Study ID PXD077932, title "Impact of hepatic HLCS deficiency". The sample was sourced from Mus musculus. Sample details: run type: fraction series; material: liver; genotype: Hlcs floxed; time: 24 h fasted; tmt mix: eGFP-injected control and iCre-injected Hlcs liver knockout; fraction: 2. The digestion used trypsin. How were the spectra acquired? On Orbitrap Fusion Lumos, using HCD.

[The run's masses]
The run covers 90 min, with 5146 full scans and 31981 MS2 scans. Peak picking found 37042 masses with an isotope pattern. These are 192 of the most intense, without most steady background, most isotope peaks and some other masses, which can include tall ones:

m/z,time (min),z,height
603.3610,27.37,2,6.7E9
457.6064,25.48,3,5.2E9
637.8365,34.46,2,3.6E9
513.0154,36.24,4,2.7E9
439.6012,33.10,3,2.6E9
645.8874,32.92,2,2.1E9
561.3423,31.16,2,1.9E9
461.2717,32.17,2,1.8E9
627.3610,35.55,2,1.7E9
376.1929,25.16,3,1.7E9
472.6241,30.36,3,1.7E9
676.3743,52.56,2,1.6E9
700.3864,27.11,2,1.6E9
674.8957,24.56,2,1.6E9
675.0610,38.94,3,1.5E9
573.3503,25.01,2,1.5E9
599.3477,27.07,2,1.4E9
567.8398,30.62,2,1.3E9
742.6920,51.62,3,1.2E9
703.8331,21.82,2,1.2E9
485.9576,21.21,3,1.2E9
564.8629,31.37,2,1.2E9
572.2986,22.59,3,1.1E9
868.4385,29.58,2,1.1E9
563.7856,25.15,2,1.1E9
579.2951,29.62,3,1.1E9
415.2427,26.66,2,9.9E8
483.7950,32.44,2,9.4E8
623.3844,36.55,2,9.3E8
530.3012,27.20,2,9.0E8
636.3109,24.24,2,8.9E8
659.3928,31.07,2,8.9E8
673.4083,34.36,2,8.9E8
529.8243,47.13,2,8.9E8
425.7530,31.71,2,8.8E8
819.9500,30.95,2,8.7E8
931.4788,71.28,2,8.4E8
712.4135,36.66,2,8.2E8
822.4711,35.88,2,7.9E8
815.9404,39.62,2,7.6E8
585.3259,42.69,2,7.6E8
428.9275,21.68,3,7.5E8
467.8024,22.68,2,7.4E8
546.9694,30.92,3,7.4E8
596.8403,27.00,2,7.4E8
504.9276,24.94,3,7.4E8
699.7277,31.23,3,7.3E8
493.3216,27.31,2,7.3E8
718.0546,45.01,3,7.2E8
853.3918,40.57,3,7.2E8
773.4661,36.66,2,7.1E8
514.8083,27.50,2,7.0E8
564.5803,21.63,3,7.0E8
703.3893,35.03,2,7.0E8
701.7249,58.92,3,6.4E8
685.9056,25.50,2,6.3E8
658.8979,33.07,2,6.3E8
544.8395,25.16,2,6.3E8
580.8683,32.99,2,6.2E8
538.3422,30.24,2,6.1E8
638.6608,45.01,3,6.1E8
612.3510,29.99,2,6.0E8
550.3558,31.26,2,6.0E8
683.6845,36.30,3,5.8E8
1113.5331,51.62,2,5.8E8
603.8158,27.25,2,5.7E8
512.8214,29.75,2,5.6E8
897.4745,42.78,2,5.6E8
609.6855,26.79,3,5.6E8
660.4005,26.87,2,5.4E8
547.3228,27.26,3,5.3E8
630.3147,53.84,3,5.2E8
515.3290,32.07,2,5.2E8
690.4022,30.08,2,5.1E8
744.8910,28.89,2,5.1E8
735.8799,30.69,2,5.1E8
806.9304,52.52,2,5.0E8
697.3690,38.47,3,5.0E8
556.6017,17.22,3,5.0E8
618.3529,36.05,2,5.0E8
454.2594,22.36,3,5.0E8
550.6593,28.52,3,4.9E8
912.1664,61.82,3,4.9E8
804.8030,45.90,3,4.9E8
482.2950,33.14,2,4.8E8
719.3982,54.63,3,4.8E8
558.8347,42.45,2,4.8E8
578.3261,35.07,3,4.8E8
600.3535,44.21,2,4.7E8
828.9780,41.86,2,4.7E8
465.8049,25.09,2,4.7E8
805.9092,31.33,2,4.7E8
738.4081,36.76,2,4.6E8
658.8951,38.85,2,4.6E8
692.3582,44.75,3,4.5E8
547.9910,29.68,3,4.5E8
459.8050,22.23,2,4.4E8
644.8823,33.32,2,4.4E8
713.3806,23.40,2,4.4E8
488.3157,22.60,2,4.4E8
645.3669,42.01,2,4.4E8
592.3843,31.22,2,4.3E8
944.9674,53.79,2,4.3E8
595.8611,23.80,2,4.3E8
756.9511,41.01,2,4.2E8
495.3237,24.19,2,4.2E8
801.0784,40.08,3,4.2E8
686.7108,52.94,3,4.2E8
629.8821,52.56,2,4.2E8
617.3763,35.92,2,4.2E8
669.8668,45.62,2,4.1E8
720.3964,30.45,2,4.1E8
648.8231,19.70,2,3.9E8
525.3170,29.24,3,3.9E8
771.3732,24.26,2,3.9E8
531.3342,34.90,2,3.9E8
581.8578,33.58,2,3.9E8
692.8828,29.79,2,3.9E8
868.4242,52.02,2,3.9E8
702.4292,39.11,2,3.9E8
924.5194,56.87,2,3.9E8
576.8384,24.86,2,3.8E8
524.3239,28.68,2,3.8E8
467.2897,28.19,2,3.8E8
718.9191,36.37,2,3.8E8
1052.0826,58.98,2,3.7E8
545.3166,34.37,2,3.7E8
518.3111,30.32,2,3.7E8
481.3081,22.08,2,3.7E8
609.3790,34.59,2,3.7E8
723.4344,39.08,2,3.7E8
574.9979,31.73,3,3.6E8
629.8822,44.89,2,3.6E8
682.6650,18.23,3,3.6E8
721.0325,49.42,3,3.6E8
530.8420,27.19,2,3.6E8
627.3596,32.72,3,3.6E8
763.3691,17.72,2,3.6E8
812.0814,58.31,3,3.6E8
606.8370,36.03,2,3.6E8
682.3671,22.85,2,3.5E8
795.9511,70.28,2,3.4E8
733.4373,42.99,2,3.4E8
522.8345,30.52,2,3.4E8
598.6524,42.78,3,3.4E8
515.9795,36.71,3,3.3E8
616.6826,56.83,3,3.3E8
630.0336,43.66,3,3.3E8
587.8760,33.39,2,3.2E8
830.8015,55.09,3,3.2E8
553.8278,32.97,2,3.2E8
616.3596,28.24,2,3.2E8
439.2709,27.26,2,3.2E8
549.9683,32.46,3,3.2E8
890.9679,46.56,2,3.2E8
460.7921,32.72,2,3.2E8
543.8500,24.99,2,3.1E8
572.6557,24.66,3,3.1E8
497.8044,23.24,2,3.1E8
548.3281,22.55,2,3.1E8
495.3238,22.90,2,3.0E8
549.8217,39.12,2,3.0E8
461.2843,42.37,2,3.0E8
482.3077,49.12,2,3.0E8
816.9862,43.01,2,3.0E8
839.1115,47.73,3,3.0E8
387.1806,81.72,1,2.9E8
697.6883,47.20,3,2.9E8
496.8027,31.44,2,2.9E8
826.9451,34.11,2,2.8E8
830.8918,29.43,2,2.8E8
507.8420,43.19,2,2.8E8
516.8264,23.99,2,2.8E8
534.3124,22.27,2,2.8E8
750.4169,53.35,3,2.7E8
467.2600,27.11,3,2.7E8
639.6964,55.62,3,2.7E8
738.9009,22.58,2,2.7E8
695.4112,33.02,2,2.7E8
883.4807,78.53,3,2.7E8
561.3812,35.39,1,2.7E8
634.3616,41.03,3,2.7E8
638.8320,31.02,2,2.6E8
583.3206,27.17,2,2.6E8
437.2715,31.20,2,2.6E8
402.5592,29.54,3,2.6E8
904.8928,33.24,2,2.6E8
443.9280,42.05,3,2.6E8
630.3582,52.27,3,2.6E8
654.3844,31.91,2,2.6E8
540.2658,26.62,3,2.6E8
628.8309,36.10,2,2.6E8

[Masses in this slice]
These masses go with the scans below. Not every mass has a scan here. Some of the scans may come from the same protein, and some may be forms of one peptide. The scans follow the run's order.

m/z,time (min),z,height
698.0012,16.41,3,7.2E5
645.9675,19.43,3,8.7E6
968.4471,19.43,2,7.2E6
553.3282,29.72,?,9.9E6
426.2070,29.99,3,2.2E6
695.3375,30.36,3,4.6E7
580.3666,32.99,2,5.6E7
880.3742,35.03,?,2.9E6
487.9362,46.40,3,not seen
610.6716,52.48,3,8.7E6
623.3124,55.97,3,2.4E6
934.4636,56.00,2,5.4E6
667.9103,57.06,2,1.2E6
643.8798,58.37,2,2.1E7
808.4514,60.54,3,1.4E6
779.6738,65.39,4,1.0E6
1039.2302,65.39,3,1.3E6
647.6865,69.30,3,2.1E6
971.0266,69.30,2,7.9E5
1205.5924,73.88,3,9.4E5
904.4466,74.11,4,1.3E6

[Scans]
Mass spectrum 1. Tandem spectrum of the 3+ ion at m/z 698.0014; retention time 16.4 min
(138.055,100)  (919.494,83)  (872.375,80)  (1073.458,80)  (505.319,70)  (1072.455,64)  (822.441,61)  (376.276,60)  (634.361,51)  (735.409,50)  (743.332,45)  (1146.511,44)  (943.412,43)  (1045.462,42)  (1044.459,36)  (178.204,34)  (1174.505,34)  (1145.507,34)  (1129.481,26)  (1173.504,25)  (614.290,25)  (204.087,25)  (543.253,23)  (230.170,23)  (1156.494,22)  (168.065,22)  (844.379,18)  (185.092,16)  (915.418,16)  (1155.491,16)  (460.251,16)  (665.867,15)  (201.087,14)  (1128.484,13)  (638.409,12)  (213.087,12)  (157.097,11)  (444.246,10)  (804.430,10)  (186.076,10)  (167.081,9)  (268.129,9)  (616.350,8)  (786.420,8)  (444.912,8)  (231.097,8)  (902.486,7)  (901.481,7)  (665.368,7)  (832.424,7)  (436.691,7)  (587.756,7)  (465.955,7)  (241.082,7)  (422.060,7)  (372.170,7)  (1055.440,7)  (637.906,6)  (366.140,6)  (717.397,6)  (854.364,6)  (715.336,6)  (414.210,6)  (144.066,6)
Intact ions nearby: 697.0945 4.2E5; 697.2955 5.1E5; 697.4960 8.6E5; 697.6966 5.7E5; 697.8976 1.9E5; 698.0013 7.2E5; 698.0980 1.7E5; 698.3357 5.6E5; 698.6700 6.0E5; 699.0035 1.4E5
Match: REQEAEEAETPSTEEK[TMT6plex]
Confidence in the match: high
Source protein: m7GpppX diphosphatase (Dcps, Q9DAR7)
Annotated peaks:
376.276 → y1
505.319 → y2
634.361 → y3
735.409 → y4
822.441 → y5
919.494 → y6
460.251 → y6 2+
414.210 → b3
543.253 → b4
614.290 → b5
743.332 → b6
372.170 → b6 2+
872.375 → b7
436.691 → b7 2+
943.412 → b8
1072.455 → b9
1173.504 → b10
616.350 → y3-H2O
717.397 → y4-H2O
804.430 → y5-H2O
901.481 → y6-H2O
854.364 → b7-H2O
1155.491 → b10-H2O
715.336 → a6
844.379 → a7
915.418 → a8
1044.459 → a9
1145.507 → a10
157.097 → int PS-CO
167.081 → int PS-H2O
185.092 → int PS
201.087 → int EA
213.087 → int ET-H2O
231.097 → int ET
230.170 → whole tag
902.486 → y6-H2O isotope
1045.462 → a9 isotope
1073.458 → b9 isotope
1146.511 → a10 isotope
1156.494 → b10-H2O isotope
1174.505 → b10 isotope

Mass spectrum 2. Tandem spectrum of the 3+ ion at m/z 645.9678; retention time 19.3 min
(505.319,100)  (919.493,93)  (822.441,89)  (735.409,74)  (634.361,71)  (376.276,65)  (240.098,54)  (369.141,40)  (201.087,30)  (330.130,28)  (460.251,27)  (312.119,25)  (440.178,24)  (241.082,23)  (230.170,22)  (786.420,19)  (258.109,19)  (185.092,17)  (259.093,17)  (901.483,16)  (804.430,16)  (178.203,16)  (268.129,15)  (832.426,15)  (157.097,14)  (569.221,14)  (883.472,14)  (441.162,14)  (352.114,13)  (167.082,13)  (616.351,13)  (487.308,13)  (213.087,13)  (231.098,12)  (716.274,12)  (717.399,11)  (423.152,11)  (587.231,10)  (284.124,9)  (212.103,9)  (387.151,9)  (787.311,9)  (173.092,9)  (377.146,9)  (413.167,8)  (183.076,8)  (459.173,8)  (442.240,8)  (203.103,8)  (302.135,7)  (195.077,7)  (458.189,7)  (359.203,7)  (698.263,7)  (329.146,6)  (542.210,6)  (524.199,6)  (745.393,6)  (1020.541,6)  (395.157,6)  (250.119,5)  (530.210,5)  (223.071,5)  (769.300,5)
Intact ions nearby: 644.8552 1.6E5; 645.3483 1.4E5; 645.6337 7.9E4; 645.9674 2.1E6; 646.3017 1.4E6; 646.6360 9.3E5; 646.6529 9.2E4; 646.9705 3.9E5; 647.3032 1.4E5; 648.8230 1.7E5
Compared with scan 1, the neutral mass is about 156.10 Da lighter. The peaks in common include scan 1's y1, y2, y3, y4, y5, y6 and y6 2+. Shifted by that mass: scan 1's b3 to 258.109 (b2 here), b4 to 387.151 (b3 here), b5 to 458.189 (b4 here), b6 to 587.231 (b5 here), b7 to 716.274 (b6 here).
Match: EQEAEEAETPSTEEK[TMT6plex]
Confidence in the match: high
Source protein: m7GpppX diphosphatase (Dcps, Q9DAR7)
Annotated peaks:
376.276 → y1
505.319 → y2
634.361 → y3
735.409 → y4
822.441 → y5
919.493 → y6
460.251 → y6 2+
1020.541 → y7
258.109 → b2
387.151 → b3
458.189 → b4
587.231 → b5
716.274 → b6
787.311 → b7
487.308 → y2-H2O
616.351 → y3-H2O
717.399 → y4-H2O
359.203 → y4-H2O 2+
804.430 → y5-H2O
901.483 → y6-H2O
240.098 → b2-H2O
241.082 → b2-NH3
369.141 → b3-H2O
440.178 → b4-H2O
441.162 → b4-NH3
569.221 → b5-H2O
698.263 → b6-H2O
769.300 → b7-H2O
157.097 → int PS-CO
167.082 → int PS-H2O
173.092 → int EA-CO
183.076 → int EA-H2O
185.092 → int PS
201.087 → int EA
203.103 → int ET-CO
213.087 → int ET-H2O
231.098 → int ET
259.093 → int EE
284.124 → int AET-H2O
302.135 → int AET
312.119 → int EAE-H2O
329.146 → int QEA
330.130 → int EAE
459.173 → int EAEE
230.170 → whole tag

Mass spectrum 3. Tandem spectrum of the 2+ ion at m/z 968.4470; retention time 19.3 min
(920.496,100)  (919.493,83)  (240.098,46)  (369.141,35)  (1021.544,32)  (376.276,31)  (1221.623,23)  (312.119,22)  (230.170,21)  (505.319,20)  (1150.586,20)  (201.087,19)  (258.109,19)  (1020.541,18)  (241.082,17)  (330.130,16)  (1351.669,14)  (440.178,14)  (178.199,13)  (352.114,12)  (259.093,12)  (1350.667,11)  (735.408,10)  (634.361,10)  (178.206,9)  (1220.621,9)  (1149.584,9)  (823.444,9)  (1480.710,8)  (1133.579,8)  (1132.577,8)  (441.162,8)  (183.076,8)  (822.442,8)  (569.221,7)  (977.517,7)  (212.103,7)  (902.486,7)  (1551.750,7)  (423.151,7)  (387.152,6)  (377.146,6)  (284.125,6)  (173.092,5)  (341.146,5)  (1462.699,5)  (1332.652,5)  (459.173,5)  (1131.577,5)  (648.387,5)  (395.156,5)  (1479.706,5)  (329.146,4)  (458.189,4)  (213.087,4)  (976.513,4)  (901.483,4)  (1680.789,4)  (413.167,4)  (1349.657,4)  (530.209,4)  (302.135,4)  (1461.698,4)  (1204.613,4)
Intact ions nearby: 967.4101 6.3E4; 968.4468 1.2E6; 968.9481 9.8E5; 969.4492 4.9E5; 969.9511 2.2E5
Same neutral mass as scan 2, at another charge and at about the same time. Recurring here: scan 2's b4, y1, y2, y3, y4, y5, y6 and y7.
Match: EQEAEEAETPSTEEK[TMT6plex]
Confidence in the match: high
Source protein: m7GpppX diphosphatase (Dcps, Q9DAR7)
Annotated peaks:
376.276 → y1
505.319 → y2
634.361 → y3
735.408 → y4
822.442 → y5
919.493 → y6
1020.541 → y7
1149.584 → y8
1220.621 → y9
1349.657 → y10
258.109 → b2
387.152 → b3
458.189 → b4
901.483 → y6-H2O
1131.577 → y8-H2O
240.098 → b2-H2O
241.082 → b2-NH3
369.141 → b3-H2O
440.178 → b4-H2O
441.162 → b4-NH3
569.221 → b5-H2O
173.092 → int EA-CO
183.076 → int EA-H2O
201.087 → int EA
259.093 → int EE
284.125 → int AET-H2O
302.135 → int AET
312.119 → int EAE-H2O
329.146 → int QEA
330.130 → int EAE
459.173 → int EAEE
230.170 → whole tag

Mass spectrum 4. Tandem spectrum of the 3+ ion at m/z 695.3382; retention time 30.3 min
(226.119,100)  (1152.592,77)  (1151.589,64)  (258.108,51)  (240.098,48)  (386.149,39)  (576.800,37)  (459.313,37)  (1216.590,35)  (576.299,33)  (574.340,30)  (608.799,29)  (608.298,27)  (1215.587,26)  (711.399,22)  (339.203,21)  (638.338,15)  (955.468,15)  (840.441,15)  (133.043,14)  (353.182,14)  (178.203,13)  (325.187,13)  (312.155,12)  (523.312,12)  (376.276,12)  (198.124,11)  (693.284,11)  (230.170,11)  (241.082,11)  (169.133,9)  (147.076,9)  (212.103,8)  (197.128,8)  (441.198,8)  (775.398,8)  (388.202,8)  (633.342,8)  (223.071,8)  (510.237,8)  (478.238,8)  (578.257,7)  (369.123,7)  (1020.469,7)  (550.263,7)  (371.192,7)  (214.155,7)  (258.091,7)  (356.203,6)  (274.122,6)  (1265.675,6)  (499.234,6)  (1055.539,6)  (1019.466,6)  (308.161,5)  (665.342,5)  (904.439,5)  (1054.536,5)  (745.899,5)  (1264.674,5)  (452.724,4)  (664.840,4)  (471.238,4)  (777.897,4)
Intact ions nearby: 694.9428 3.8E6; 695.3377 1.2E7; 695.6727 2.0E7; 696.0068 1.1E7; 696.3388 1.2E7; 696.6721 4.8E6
Match: EQIC[Carbamidomethyl]PQIPVDEHDM[Oxidation]K[TMT6plex]
Confidence in the match: high
Source protein: 5-formyltetrahydrofolate cyclo-ligase (Mthfs, Q9D110)
Annotated peaks:
376.276 → y1
523.312 → y2
638.338 → y3
775.398 → y4
388.202 → y4 2+
904.439 → y5
452.724 → y5 2+
1019.466 → y6
510.237 → y6 2+
1215.587 → y8
608.298 → y8 2+
664.840 → y9 2+
258.108 → b2
371.192 → b3
459.313 → y2-CH4SO
574.340 → y3-CH4SO
711.399 → y4-CH4SO
356.203 → y4-CH4SO 2+
840.441 → y5-CH4SO
955.468 → y6-CH4SO
478.238 → y6-CH4SO 2+
1054.536 → y7-CH4SO
1151.589 → y8-CH4SO
576.299 → y8-CH4SO 2+
1264.674 → y9-CH4SO
240.098 → b2-H2O
241.082 → b2-NH3
353.182 → b3-H2O
312.155 → int PVD
339.203 → int PQI
386.149 → int C[Carbamidomethyl]PQ
441.198 → int PVDE
499.234 → int QIC[Carbamidomethyl]P
578.257 → int PVDEH
693.284 → int PVDEHD
133.043 → Imm-C(cam)
230.170 → whole tag
576.800 → y8-CH4SO 2+ isotope
608.799 → y8 2+ isotope
665.342 → y9 2+ isotope
1020.469 → y6 isotope
1055.539 → y7-CH4SO isotope
1152.592 → y8-CH4SO isotope
1216.590 → y8 isotope
1265.675 → y9-CH4SO isotope

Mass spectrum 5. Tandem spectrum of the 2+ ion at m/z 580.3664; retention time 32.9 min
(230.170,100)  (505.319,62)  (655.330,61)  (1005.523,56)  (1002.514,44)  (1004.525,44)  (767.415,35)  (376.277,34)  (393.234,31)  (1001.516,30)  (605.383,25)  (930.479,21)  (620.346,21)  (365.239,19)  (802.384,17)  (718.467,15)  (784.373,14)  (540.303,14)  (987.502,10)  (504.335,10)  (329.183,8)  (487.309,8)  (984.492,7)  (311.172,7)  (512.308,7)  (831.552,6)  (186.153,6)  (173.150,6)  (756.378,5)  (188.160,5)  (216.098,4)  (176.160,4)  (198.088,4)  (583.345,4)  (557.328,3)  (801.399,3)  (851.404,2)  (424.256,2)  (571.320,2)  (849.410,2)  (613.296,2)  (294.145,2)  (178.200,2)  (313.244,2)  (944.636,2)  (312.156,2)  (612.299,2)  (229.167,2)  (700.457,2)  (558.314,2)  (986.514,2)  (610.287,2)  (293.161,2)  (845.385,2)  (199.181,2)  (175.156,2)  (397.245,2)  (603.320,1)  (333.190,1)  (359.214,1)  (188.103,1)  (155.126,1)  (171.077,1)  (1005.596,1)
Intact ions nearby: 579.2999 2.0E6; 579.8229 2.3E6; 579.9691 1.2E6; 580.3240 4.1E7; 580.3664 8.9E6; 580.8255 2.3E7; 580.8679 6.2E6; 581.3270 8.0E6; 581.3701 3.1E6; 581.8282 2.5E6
Match: QSLLLTQK[TMT6plex]
Confidence in the match: high
Source protein: 5-formyltetrahydrofolate cyclo-ligase (Mthfs, Q9D110)
Annotated peaks:
376.277 → y1
504.335 → y2
605.383 → y3
718.467 → y4
831.552 → y5
944.636 → y6
216.098 → b2
329.183 → b3
487.309 → y2-NH3
700.457 → y4-H2O
198.088 → b2-H2O
311.172 → b3-H2O
312.156 → b3-NH3
424.256 → b4-H2O
188.103 → a2
230.170 → whole tag

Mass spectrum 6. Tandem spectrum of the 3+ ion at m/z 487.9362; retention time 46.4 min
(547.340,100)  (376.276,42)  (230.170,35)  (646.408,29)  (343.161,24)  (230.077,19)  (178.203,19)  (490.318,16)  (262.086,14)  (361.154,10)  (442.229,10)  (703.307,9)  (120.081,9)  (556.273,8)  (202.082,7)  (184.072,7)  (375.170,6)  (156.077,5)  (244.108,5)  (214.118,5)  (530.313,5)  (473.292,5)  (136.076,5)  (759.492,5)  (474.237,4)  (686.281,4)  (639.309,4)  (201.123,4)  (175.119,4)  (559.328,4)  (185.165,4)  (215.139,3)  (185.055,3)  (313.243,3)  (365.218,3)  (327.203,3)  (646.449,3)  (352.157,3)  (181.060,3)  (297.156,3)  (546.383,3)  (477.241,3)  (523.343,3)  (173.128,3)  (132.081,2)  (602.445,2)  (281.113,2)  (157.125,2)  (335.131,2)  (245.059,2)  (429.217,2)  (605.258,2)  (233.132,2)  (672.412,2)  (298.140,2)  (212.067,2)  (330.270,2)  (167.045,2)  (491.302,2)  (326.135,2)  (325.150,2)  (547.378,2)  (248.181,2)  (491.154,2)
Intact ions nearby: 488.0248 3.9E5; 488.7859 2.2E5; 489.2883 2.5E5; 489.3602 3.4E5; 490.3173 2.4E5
Match: NDIVNM[Oxidation]LVGNK[TMT6plex]
Confidence in the match: high
Source protein: Ras-related protein Rab-18 (Rab18, P35293)
Annotated peaks:
376.276 → y1
490.318 → y2
547.340 → y3
646.408 → y4
759.492 → y5
230.077 → b2
343.161 → b3
442.229 → b4
556.273 → b5
703.307 → b6
473.292 → y2-NH3
530.313 → y3-NH3
212.067 → b2-H2O
325.150 → b3-H2O
326.135 → b3-NH3
639.309 → b6-CH4SO
686.281 → b6-NH3
202.082 → a2
214.118 → int VN
262.086 → int NM[Oxidation]
327.203 → int IVN
361.154 → int VNM[Oxidation]
375.170 → int NM[Oxidation]L
474.237 → int IVNM[Oxidation]
230.170 → whole tag

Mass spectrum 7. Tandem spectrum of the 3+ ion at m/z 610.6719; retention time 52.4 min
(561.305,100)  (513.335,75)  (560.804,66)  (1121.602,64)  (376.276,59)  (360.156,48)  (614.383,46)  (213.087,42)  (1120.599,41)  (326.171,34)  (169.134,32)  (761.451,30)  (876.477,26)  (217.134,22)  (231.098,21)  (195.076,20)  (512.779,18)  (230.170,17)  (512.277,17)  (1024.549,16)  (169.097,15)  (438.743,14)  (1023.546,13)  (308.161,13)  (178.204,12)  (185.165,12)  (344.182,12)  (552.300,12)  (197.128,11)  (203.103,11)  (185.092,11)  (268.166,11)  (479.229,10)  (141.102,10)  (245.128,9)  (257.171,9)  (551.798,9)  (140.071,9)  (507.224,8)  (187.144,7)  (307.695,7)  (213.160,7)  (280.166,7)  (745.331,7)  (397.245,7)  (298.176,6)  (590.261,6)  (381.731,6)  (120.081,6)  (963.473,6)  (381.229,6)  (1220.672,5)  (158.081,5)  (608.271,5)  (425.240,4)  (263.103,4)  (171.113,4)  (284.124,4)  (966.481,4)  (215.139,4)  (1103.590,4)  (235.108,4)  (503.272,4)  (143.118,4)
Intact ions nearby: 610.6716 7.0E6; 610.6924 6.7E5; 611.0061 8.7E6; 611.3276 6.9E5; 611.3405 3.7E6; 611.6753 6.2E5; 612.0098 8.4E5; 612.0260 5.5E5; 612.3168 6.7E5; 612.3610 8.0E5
Match: ETIVAPVPFDFTHK[TMT6plex]
Confidence in the match: high
Source protein: Elongation factor G, mitochondrial (Gfm1, Q8K0D5)
Annotated peaks:
376.276 → y1
513.335 → y2
257.171 → y2 2+
614.383 → y3
307.695 → y3 2+
761.451 → y4
381.229 → y4 2+
876.477 → y5
438.743 → y5 2+
1023.546 → y6
512.277 → y6 2+
1120.599 → y7
560.804 → y7 2+
231.098 → b2
344.182 → b3
503.272 → y6-H2O 2+
551.798 → y7-H2O 2+
213.087 → b2-H2O
326.171 → b3-H2O
425.240 → b4-H2O
203.103 → a2
141.102 → int AP-CO
143.118 → int VA-CO
169.097 → int AP
169.134 → int PV-CO
171.113 → int VA
185.165 → int IV-CO
187.144 → int TI-CO
197.128 → int PV
213.160 → int IV
215.139 → int TI
217.134 → int PF-CO
235.108 → int FD-CO
245.128 → int PF
263.103 → int FD
268.166 → int VAP
360.156 → int PFD
507.224 → int PFDF
608.271 → int PFDFT
745.331 → int PFDFTH
120.081 → Imm-F
230.170 → whole tag
512.779 → y6 2+ isotope
552.300 → y7-H2O 2+ isotope
1024.549 → y6 isotope

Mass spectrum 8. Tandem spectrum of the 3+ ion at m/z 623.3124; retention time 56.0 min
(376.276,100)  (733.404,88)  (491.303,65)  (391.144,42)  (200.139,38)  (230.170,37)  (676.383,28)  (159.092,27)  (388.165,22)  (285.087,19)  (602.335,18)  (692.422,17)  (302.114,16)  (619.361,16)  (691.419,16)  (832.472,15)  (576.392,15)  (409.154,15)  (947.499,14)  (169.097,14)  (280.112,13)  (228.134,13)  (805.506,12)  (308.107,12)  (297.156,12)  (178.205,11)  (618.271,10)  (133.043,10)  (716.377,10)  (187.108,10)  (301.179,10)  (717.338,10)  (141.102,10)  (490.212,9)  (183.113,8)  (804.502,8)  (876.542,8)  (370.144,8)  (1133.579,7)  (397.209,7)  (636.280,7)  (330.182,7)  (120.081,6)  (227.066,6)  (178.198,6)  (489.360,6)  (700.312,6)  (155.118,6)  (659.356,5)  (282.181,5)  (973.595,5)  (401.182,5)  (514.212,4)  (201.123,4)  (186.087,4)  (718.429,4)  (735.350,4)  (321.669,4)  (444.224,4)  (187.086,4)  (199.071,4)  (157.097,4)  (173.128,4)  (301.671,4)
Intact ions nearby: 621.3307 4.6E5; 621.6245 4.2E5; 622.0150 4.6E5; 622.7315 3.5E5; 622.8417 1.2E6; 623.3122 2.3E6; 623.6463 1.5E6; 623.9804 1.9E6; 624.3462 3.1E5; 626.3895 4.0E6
Match: NIC[Carbamidomethyl]FTVWDVGGQDK[TMT6plex]
Confidence in the match: high
Source protein: ADP-ribosylation factor 4 (Arf4, P61750) (or a close relative)
Annotated peaks:
376.276 → y1
491.303 → y2
619.361 → y3
676.383 → y4
733.404 → y5
832.472 → y6
947.499 → y7
1133.579 → y8
228.134 → b2
388.165 → b3
636.280 → b5
735.350 → b6
602.335 → y3-NH3
301.179 → y3-H2O 2+
301.671 → y3-NH3 2+
659.356 → y4-NH3
330.182 → y4-NH3 2+
716.377 → y5-NH3
618.271 → b5-H2O
717.338 → b6-H2O
200.139 → a2
157.097 → int VG
173.128 → int TV-CO
183.113 → int TV-H2O
186.087 → int GQ
201.123 → int TV
280.112 → int C[Carbamidomethyl]F-CO
302.114 → int WD
308.107 → int C[Carbamidomethyl]F
391.144 → int C[Carbamidomethyl]FT-H2O
401.182 → int VWD
409.154 → int C[Carbamidomethyl]FT
120.081 → Imm-F
133.043 → Imm-C(cam)
159.092 → Imm-W
230.170 → whole tag

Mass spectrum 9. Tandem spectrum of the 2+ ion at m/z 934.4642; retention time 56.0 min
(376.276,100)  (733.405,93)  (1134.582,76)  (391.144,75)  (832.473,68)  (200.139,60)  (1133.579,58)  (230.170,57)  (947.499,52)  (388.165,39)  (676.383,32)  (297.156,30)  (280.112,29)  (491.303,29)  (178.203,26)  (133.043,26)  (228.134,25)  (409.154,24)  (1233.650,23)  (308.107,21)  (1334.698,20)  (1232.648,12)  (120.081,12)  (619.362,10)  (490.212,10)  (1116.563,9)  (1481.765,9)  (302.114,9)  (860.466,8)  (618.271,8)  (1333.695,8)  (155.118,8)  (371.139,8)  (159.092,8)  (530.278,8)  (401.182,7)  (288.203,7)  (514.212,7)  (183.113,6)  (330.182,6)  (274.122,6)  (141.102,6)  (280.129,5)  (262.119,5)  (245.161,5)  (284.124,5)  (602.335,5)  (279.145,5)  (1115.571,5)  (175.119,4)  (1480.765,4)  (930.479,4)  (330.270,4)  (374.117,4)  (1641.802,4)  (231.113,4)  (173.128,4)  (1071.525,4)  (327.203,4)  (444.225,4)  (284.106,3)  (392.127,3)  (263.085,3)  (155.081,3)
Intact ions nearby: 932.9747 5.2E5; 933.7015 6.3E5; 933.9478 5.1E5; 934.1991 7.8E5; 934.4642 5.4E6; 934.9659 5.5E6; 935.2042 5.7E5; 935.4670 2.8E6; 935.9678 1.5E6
Same neutral mass as scan 8, in a different charge state and at about the same time. Shared peaks include scan 8's y1, y2, y3, y4, y5, y6, y7 and y8.
Match: NIC[Carbamidomethyl]FTVWDVGGQDK[TMT6plex]
Confidence in the match: high
Source protein: ADP-ribosylation factor 4 (Arf4, P61750) (or a close relative)
Annotated peaks:
376.276 → y1
491.303 → y2
619.362 → y3
676.383 → y4
733.405 → y5
832.473 → y6
947.499 → y7
1133.579 → y8
1232.648 → y9
1333.695 → y10
1480.765 → y11
228.134 → b2
388.165 → b3
602.335 → y3-NH3
930.479 → y7-NH3
1115.571 → y8-H2O
1116.563 → y8-NH3
371.139 → b3-NH3
618.271 → b5-H2O
200.139 → a2
274.122 → int IC[Carbamidomethyl]
280.112 → int C[Carbamidomethyl]F-CO
302.114 → int WD
308.107 → int C[Carbamidomethyl]F
391.144 → int C[Carbamidomethyl]FT-H2O
401.182 → int VWD
409.154 → int C[Carbamidomethyl]FT
120.081 → Imm-F
133.043 → Imm-C(cam)
159.092 → Imm-W
230.170 → whole tag
1134.582 → y8 isotope

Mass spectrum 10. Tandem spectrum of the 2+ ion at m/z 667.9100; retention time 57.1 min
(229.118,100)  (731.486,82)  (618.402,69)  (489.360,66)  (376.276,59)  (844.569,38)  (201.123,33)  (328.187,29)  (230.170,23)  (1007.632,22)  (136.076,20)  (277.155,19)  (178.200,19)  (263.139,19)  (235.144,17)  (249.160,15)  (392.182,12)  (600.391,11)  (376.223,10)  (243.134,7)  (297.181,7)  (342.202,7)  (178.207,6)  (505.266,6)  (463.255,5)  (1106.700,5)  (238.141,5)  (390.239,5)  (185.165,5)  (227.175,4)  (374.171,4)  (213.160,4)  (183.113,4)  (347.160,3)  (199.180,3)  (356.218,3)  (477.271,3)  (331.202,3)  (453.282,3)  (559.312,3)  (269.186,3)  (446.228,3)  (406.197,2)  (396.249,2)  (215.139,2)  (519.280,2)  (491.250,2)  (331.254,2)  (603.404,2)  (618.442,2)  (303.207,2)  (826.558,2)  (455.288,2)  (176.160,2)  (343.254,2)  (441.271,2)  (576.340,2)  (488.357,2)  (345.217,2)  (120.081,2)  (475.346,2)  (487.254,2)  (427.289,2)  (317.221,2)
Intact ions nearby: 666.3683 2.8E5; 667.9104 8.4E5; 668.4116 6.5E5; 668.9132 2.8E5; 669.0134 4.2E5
Match: VEVYLLELK[TMT6plex]
Confidence in the match: high
Source protein: Ubiquitin carboxyl-terminal hydrolase 4 (Usp4, P35123)
Annotated peaks:
376.276 → y1
489.360 → y2
618.402 → y3
731.486 → y4
844.569 → y5
1007.632 → y6
1106.700 → y7
229.118 → b2
328.187 → b3
491.250 → b4
600.391 → y3-H2O
826.558 → y5-H2O
201.123 → a2
463.255 → a4
199.180 → int LL-CO
215.139 → int LE-CO
227.175 → int LL
235.144 → int VY-CO
243.134 → int LE
249.160 → int YL-CO
263.139 → int VY
277.155 → int YL
356.218 → int LLE
374.171 → int EVY-H2O
376.223 → int VYL
390.239 → int YLL
392.182 → int EVY
505.266 → int EVYL
519.280 → int YLLE
136.076 → Imm-Y
230.170 → whole tag

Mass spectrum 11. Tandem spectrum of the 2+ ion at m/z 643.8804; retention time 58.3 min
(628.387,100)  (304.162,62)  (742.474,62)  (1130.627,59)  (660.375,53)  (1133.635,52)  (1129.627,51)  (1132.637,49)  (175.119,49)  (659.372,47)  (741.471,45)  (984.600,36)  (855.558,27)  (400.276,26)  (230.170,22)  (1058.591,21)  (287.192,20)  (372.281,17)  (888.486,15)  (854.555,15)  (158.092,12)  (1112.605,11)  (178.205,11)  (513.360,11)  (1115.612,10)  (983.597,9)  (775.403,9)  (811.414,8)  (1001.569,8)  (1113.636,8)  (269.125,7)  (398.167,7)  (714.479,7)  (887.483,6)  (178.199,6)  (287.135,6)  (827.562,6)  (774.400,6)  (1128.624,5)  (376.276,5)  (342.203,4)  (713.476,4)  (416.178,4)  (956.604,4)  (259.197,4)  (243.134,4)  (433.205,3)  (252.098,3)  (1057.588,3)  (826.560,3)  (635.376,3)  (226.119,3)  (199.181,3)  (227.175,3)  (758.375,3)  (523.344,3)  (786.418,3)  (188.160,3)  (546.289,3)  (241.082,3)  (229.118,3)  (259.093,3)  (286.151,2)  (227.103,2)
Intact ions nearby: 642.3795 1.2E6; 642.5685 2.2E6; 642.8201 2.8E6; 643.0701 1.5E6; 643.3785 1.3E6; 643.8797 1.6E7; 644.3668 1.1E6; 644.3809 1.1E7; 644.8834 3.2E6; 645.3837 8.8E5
Match: [TMT6plex]-GIIDLIEER
Confidence in the match: high
Source protein: Elongation factor G, mitochondrial (Gfm1, Q8K0D5)
Annotated peaks:
175.119 → y1
304.162 → y2
433.205 → y3
546.289 → y4
659.372 → y5
774.400 → y6
887.483 → y7
287.192 → b1
400.276 → b2
513.360 → b3
628.387 → b4
741.471 → b5
854.555 → b6
983.597 → b7
158.092 → y1-NH3
286.151 → y2-H2O
287.135 → y2-NH3
416.178 → y3-NH3
259.197 → a1
372.281 → a2
713.476 → a5
826.560 → a6
199.181 → int II-CO
227.175 → int II
229.118 → int ID
241.082 → int EE-H2O
243.134 → int IE
259.093 → int EE
342.203 → int IID
230.170 → whole tag

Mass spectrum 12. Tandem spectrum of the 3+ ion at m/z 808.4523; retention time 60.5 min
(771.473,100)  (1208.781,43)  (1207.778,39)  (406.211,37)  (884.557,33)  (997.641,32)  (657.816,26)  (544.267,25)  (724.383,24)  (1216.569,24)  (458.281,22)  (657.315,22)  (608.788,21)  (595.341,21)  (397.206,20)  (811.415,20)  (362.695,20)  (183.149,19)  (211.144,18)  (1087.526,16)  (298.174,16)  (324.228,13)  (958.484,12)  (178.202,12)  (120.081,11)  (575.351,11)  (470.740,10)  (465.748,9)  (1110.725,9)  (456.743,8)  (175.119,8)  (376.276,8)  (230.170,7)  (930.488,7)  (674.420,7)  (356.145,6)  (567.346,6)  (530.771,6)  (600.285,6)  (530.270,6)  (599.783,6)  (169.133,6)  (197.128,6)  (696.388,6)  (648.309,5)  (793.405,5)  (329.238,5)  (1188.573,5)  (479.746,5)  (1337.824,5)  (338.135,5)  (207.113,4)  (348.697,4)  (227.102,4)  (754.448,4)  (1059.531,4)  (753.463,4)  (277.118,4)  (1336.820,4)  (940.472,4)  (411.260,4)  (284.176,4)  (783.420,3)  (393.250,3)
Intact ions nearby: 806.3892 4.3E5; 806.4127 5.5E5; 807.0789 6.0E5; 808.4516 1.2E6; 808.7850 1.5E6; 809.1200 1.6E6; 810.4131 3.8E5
Match: [TMT6plex]-VEHESFEEPILLPVTLSVR
Confidence in the match: high
Source protein: Nectin-2 (Nectin2, P32507)
Annotated peaks:
175.119 → y1
575.351 → y5
674.420 → y6
771.473 → y7
884.557 → y8
997.641 → y9
1110.725 → y10
1207.778 → y11
1336.820 → y12
329.238 → b1
458.281 → b2
595.341 → b3
298.174 → b3 2+
724.383 → b4
362.695 → b4 2+
811.415 → b5
406.211 → b5 2+
958.484 → b6
479.746 → b6 2+
1087.526 → b7
544.267 → b7 2+
1216.569 → b8
608.788 → b8 2+
657.315 → b9 2+
753.463 → y7-H2O
754.448 → y7-NH3
793.405 → b5-H2O
397.206 → b5-H2O 2+
940.472 → b6-H2O
470.740 → b6-H2O 2+
599.783 → b8-H2O 2+
648.309 → b9-H2O 2+
567.346 → a3
696.388 → a4
783.420 → a5
930.488 → a6
1059.531 → a7
1188.573 → a8
169.133 → int PV-CO
183.149 → int PI-CO
197.128 → int PV
211.144 → int PI
227.102 → int EP
277.118 → int FE
324.228 → int PIL
338.135 → int EEP-H2O
356.145 → int EEP
411.260 → int LPVT
120.081 → Imm-F
230.170 → whole tag
600.285 → b8-H2O 2+ isotope
657.816 → b9 2+ isotope
1208.781 → y11 isotope
1337.824 → y12 isotope

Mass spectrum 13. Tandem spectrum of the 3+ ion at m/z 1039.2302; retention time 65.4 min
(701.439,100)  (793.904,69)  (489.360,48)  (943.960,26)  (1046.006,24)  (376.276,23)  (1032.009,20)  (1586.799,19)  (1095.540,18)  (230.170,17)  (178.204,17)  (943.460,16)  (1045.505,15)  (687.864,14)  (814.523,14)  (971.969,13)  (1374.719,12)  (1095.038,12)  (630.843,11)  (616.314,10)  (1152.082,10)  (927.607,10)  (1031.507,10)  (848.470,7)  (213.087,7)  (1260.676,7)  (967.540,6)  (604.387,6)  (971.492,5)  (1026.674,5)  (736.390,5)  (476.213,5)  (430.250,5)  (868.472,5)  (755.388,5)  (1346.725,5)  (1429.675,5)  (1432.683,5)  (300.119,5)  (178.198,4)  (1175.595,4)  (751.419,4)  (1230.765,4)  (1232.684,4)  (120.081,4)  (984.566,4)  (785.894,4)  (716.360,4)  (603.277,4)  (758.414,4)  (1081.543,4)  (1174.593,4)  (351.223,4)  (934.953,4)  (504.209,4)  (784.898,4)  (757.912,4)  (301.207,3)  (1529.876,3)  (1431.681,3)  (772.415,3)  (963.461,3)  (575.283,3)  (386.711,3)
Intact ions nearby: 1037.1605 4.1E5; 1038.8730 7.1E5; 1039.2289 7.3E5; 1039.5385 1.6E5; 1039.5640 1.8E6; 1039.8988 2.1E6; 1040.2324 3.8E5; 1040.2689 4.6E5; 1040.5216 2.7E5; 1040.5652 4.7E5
Match: [TMT6plex]-AEADRIVFENPDPSDGFVLIPDLK[TMT6plex]
Confidence in the match: high
Source protein: m7GpppX diphosphatase (Dcps, Q9DAR7)
Annotated peaks:
376.276 → y1
489.360 → y2
604.387 → y3
701.439 → y4
351.223 → y4 2+
814.523 → y5
927.607 → y6
1026.674 → y7
1230.765 → y9
1529.876 → y12
301.207 → b1
430.250 → b2
616.314 → b4
772.415 → b5
386.711 → b5 2+
984.566 → b7
1260.676 → b9
630.843 → b9 2+
1374.719 → b10
687.864 → b10 2+
736.390 → b11 2+
1586.799 → b12
793.904 → b12 2+
943.460 → b15 2+
971.969 → b16 2+
1045.505 → b17 2+
1095.038 → b18 2+
755.388 → b5-NH3
868.472 → b6-NH3
967.540 → b7-NH3
784.898 → b12-H2O 2+
934.953 → b15-NH3 2+
963.461 → b16-NH3 2+
1232.684 → a9
1346.725 → a10
213.087 → int PD
300.119 → int DPS
504.209 → int PSDGF
603.277 → int PSDGFV
120.081 → Imm-F
230.170 → whole tag
943.960 → b15 2+ isotope
1046.006 → b17 2+ isotope
1095.540 → b18 2+ isotope

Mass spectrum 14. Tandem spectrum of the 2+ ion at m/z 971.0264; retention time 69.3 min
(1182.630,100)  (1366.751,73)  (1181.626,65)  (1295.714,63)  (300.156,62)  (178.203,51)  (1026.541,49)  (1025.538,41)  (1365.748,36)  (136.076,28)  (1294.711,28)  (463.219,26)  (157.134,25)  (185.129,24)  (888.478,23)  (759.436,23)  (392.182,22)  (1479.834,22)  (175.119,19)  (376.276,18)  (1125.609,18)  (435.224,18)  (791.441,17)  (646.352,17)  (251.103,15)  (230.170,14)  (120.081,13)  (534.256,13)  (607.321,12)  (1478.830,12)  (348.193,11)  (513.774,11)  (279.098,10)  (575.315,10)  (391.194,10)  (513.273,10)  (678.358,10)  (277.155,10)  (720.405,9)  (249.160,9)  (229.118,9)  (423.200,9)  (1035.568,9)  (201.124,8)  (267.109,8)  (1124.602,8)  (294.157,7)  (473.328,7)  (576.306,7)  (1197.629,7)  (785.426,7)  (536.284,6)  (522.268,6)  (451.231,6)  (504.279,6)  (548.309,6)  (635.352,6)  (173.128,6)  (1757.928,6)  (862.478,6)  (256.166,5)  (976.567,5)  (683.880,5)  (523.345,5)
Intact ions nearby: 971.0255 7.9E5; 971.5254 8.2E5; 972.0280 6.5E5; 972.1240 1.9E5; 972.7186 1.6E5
Match: ALDYLAIGVHELAAISER
Confidence in the match: high
Source protein: Histidine ammonia-lyase (Hal, P35492)
Annotated peaks:
175.119 → y1
391.194 → y3
504.279 → y4
575.315 → y5
646.352 → y6
759.436 → y7
888.478 → y8
1025.538 → y9
513.273 → y9 2+
1124.602 → y10
1181.626 → y11
1294.711 → y12
1365.748 → y13
1478.830 → y14
185.129 → b2
300.156 → b3
463.219 → b4
576.306 → b5
1366.751 → b13
683.880 → b13 2+
1035.568 → b10-H2O
157.134 → a2
435.224 → a4
548.309 → a5
173.128 → int IS-CO
201.124 → int IS
229.118 → int LD
249.160 → int YL-CO
251.103 → int DY-CO
256.166 → int LAA
267.109 → int HE
277.155 → int YL
279.098 → int DY
294.157 → int GVH
348.193 → int YLA
392.182 → int LDY
423.200 → int GVHE
451.231 → int HELA
136.076 → Imm-Y
513.774 → y9 2+ isotope
1026.541 → y9 isotope

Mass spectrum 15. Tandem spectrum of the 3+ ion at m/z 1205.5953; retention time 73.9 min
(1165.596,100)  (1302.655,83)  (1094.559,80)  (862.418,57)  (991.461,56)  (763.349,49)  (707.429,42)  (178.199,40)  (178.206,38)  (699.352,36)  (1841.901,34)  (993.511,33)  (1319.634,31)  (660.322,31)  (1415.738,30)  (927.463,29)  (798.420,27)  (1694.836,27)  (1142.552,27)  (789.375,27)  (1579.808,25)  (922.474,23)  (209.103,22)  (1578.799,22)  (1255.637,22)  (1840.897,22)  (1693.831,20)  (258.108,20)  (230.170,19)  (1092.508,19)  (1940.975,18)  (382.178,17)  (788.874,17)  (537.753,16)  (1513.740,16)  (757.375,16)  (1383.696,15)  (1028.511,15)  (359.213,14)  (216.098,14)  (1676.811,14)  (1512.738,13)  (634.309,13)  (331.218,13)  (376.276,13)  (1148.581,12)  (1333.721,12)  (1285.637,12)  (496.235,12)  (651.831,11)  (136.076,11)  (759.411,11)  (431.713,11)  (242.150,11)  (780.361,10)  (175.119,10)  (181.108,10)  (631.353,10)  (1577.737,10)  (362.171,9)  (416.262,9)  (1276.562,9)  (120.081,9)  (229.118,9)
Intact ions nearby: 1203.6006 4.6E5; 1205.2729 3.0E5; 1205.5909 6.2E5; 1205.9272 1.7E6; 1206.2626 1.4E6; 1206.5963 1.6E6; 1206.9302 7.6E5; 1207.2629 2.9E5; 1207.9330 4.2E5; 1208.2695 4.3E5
Match: [TMT6plex]-EM[Oxidation]QEVETNLQEVVFDYLHATAYQNTALGR
Confidence in the match: high
Source protein: Mitochondrial-processing peptidase subunit beta (Pmpcb, Q9CXT8)
Annotated peaks:
175.119 → y1
416.262 → y4
631.353 → y6
759.411 → y7
922.474 → y8
993.511 → y9
1094.559 → y10
1165.596 → y11
1302.655 → y12
651.831 → y12 2+
1415.738 → y13
1578.799 → y14
1693.831 → y15
1840.897 → y16
1148.581 → y20 2+
359.213 → b1
634.309 → b3
763.349 → b4
862.418 → b5
991.461 → b6
1092.508 → b7
1319.634 → b9
1285.637 → y12-NH3
1676.811 → y15-NH3
699.352 → b4-CH4SO
798.420 → b5-CH4SO
927.463 → b6-CH4SO
1028.511 → b7-CH4SO
1142.552 → b8-CH4SO
1255.637 → b9-CH4SO
1383.696 → b10-CH4SO
1512.738 → b11-CH4SO
331.218 → a1
181.108 → int HA-CO
209.103 → int HA
216.098 → int TN
229.118 → int EV
242.150 → int LQ
258.108 → int QE
362.171 → int VFD
120.081 → Imm-F
136.076 → Imm-Y
230.170 → whole tag
1513.740 → b11-CH4SO isotope
1579.808 → y14 isotope
1694.836 → y15 isotope
1841.901 → y16 isotope

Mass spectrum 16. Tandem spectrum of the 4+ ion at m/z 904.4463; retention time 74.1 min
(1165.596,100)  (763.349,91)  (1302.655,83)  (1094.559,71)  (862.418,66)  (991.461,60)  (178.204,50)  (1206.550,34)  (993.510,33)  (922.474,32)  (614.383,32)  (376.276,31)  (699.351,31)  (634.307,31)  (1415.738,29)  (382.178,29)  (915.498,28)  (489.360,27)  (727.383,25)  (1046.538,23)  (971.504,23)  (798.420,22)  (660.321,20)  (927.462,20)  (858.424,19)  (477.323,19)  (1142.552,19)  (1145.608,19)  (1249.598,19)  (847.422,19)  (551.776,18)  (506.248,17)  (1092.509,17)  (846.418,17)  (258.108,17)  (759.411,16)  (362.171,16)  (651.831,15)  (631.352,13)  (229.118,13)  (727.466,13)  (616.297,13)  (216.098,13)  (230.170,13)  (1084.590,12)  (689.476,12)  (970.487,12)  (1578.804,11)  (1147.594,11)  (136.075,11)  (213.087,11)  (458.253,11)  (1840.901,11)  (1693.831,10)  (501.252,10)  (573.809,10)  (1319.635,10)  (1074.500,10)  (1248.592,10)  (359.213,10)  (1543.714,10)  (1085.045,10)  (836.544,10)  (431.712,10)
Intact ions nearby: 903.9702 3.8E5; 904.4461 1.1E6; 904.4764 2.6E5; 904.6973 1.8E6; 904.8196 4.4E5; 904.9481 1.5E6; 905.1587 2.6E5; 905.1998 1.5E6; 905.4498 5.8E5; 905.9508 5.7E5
Same neutral mass as scan 15, in a different charge state and at about the same time. Shared peaks include scan 15's y10, y11, y12, y12 2+, y13, y14, y15 and y16.
Match: [TMT6plex]-EM[Oxidation]QEVETNLQEVVFDYLHATAYQNTALGR
Confidence in the match: high
Source protein: Mitochondrial-processing peptidase subunit beta (Pmpcb, Q9CXT8)
Annotated peaks:
631.352 → y6
759.411 → y7
922.474 → y8
993.510 → y9
1094.559 → y10
1165.596 → y11
1302.655 → y12
651.831 → y12 2+
1415.738 → y13
1578.804 → y14
1693.831 → y15
847.422 → y15 2+
1840.901 → y16
970.487 → y17 2+
359.213 → b1
506.248 → b2
634.307 → b3
763.349 → b4
862.418 → b5
991.461 → b6
1092.509 → b7
1206.550 → b8
1319.635 → b9
1147.594 → y11-H2O
616.297 → b3-H2O
699.351 → b4-CH4SO
798.420 → b5-CH4SO
927.462 → b6-CH4SO
1074.500 → b7-H2O
1142.552 → b8-CH4SO
216.098 → int TN
229.118 → int EV
258.108 → int QE
362.171 → int VFD
136.075 → Imm-Y
230.170 → whole tag

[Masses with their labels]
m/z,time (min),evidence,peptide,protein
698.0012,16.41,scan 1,REQEAEEAETPSTEEK[TMT6plex],Dcps
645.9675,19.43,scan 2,EQEAEEAETPSTEEK[TMT6plex],Dcps
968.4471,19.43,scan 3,EQEAEEAETPSTEEK[TMT6plex],Dcps
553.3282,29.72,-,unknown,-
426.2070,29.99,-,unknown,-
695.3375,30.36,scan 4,EQIC[Carbamidomethyl]PQIPVDEHDM[Oxidation]K[TMT6plex],Mthfs
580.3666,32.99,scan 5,QSLLLTQK[TMT6plex],Mthfs
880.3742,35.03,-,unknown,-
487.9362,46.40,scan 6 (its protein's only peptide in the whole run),NDIVNM[Oxidation]LVGNK[TMT6plex],Rab18 (rests on one peptide)
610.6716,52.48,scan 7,ETIVAPVPFDFTHK[TMT6plex],Gfm1
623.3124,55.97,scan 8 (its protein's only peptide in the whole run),NIC[Carbamidomethyl]FTVWDVGGQDK[TMT6plex],Arf4 (or a close relative) (rests on one peptide)
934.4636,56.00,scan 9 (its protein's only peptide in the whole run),NIC[Carbamidomethyl]FTVWDVGGQDK[TMT6plex],Arf4 (or a close relative) (rests on one peptide)
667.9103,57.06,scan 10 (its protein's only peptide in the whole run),VEVYLLELK[TMT6plex],Usp4 (rests on one peptide)
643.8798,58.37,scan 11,[TMT6plex]-GIIDLIEER,Gfm1
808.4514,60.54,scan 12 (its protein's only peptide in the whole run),[TMT6plex]-VEHESFEEPILLPVTLSVR,Nectin2 (rests on one peptide)
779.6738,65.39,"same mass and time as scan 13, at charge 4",[TMT6plex]-AEADRIVFENPDPSDGFVLIPDLK[TMT6plex],Dcps
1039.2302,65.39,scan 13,[TMT6plex]-AEADRIVFENPDPSDGFVLIPDLK[TMT6plex],Dcps
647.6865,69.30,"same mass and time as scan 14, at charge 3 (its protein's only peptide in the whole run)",ALDYLAIGVHELAAISER,Hal (rests on one peptide)
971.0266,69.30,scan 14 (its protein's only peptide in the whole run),ALDYLAIGVHELAAISER,Hal (rests on one peptide)
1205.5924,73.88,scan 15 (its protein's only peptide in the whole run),[TMT6plex]-EM[Oxidation]QEVETNLQEVVFDYLHATAYQNTALGR,Pmpcb (rests on one peptide)
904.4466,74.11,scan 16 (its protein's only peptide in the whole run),[TMT6plex]-EM[Oxidation]QEVETNLQEVVFDYLHATAYQNTALGR,Pmpcb (rests on one peptide)

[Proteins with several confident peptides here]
- Scans 1, 2, 3 and 13: 3 peptides of m7GpppX diphosphatase (Dcps, Q9DAR7). These scans cover residues 12-27 and 183-206 of its 338 residues.
- Scans 4 and 5: 2 peptides of 5-formyltetrahydrofolate cyclo-ligase (Mthfs, Q9D110). These scans cover residues 32-39 and 177-191 of its 203 residues.
- Scans 7 and 11: 2 peptides of Elongation factor G, mitochondrial (Gfm1, Q8K0D5). These scans cover residues 214-222 and 527-540 of its 751 residues.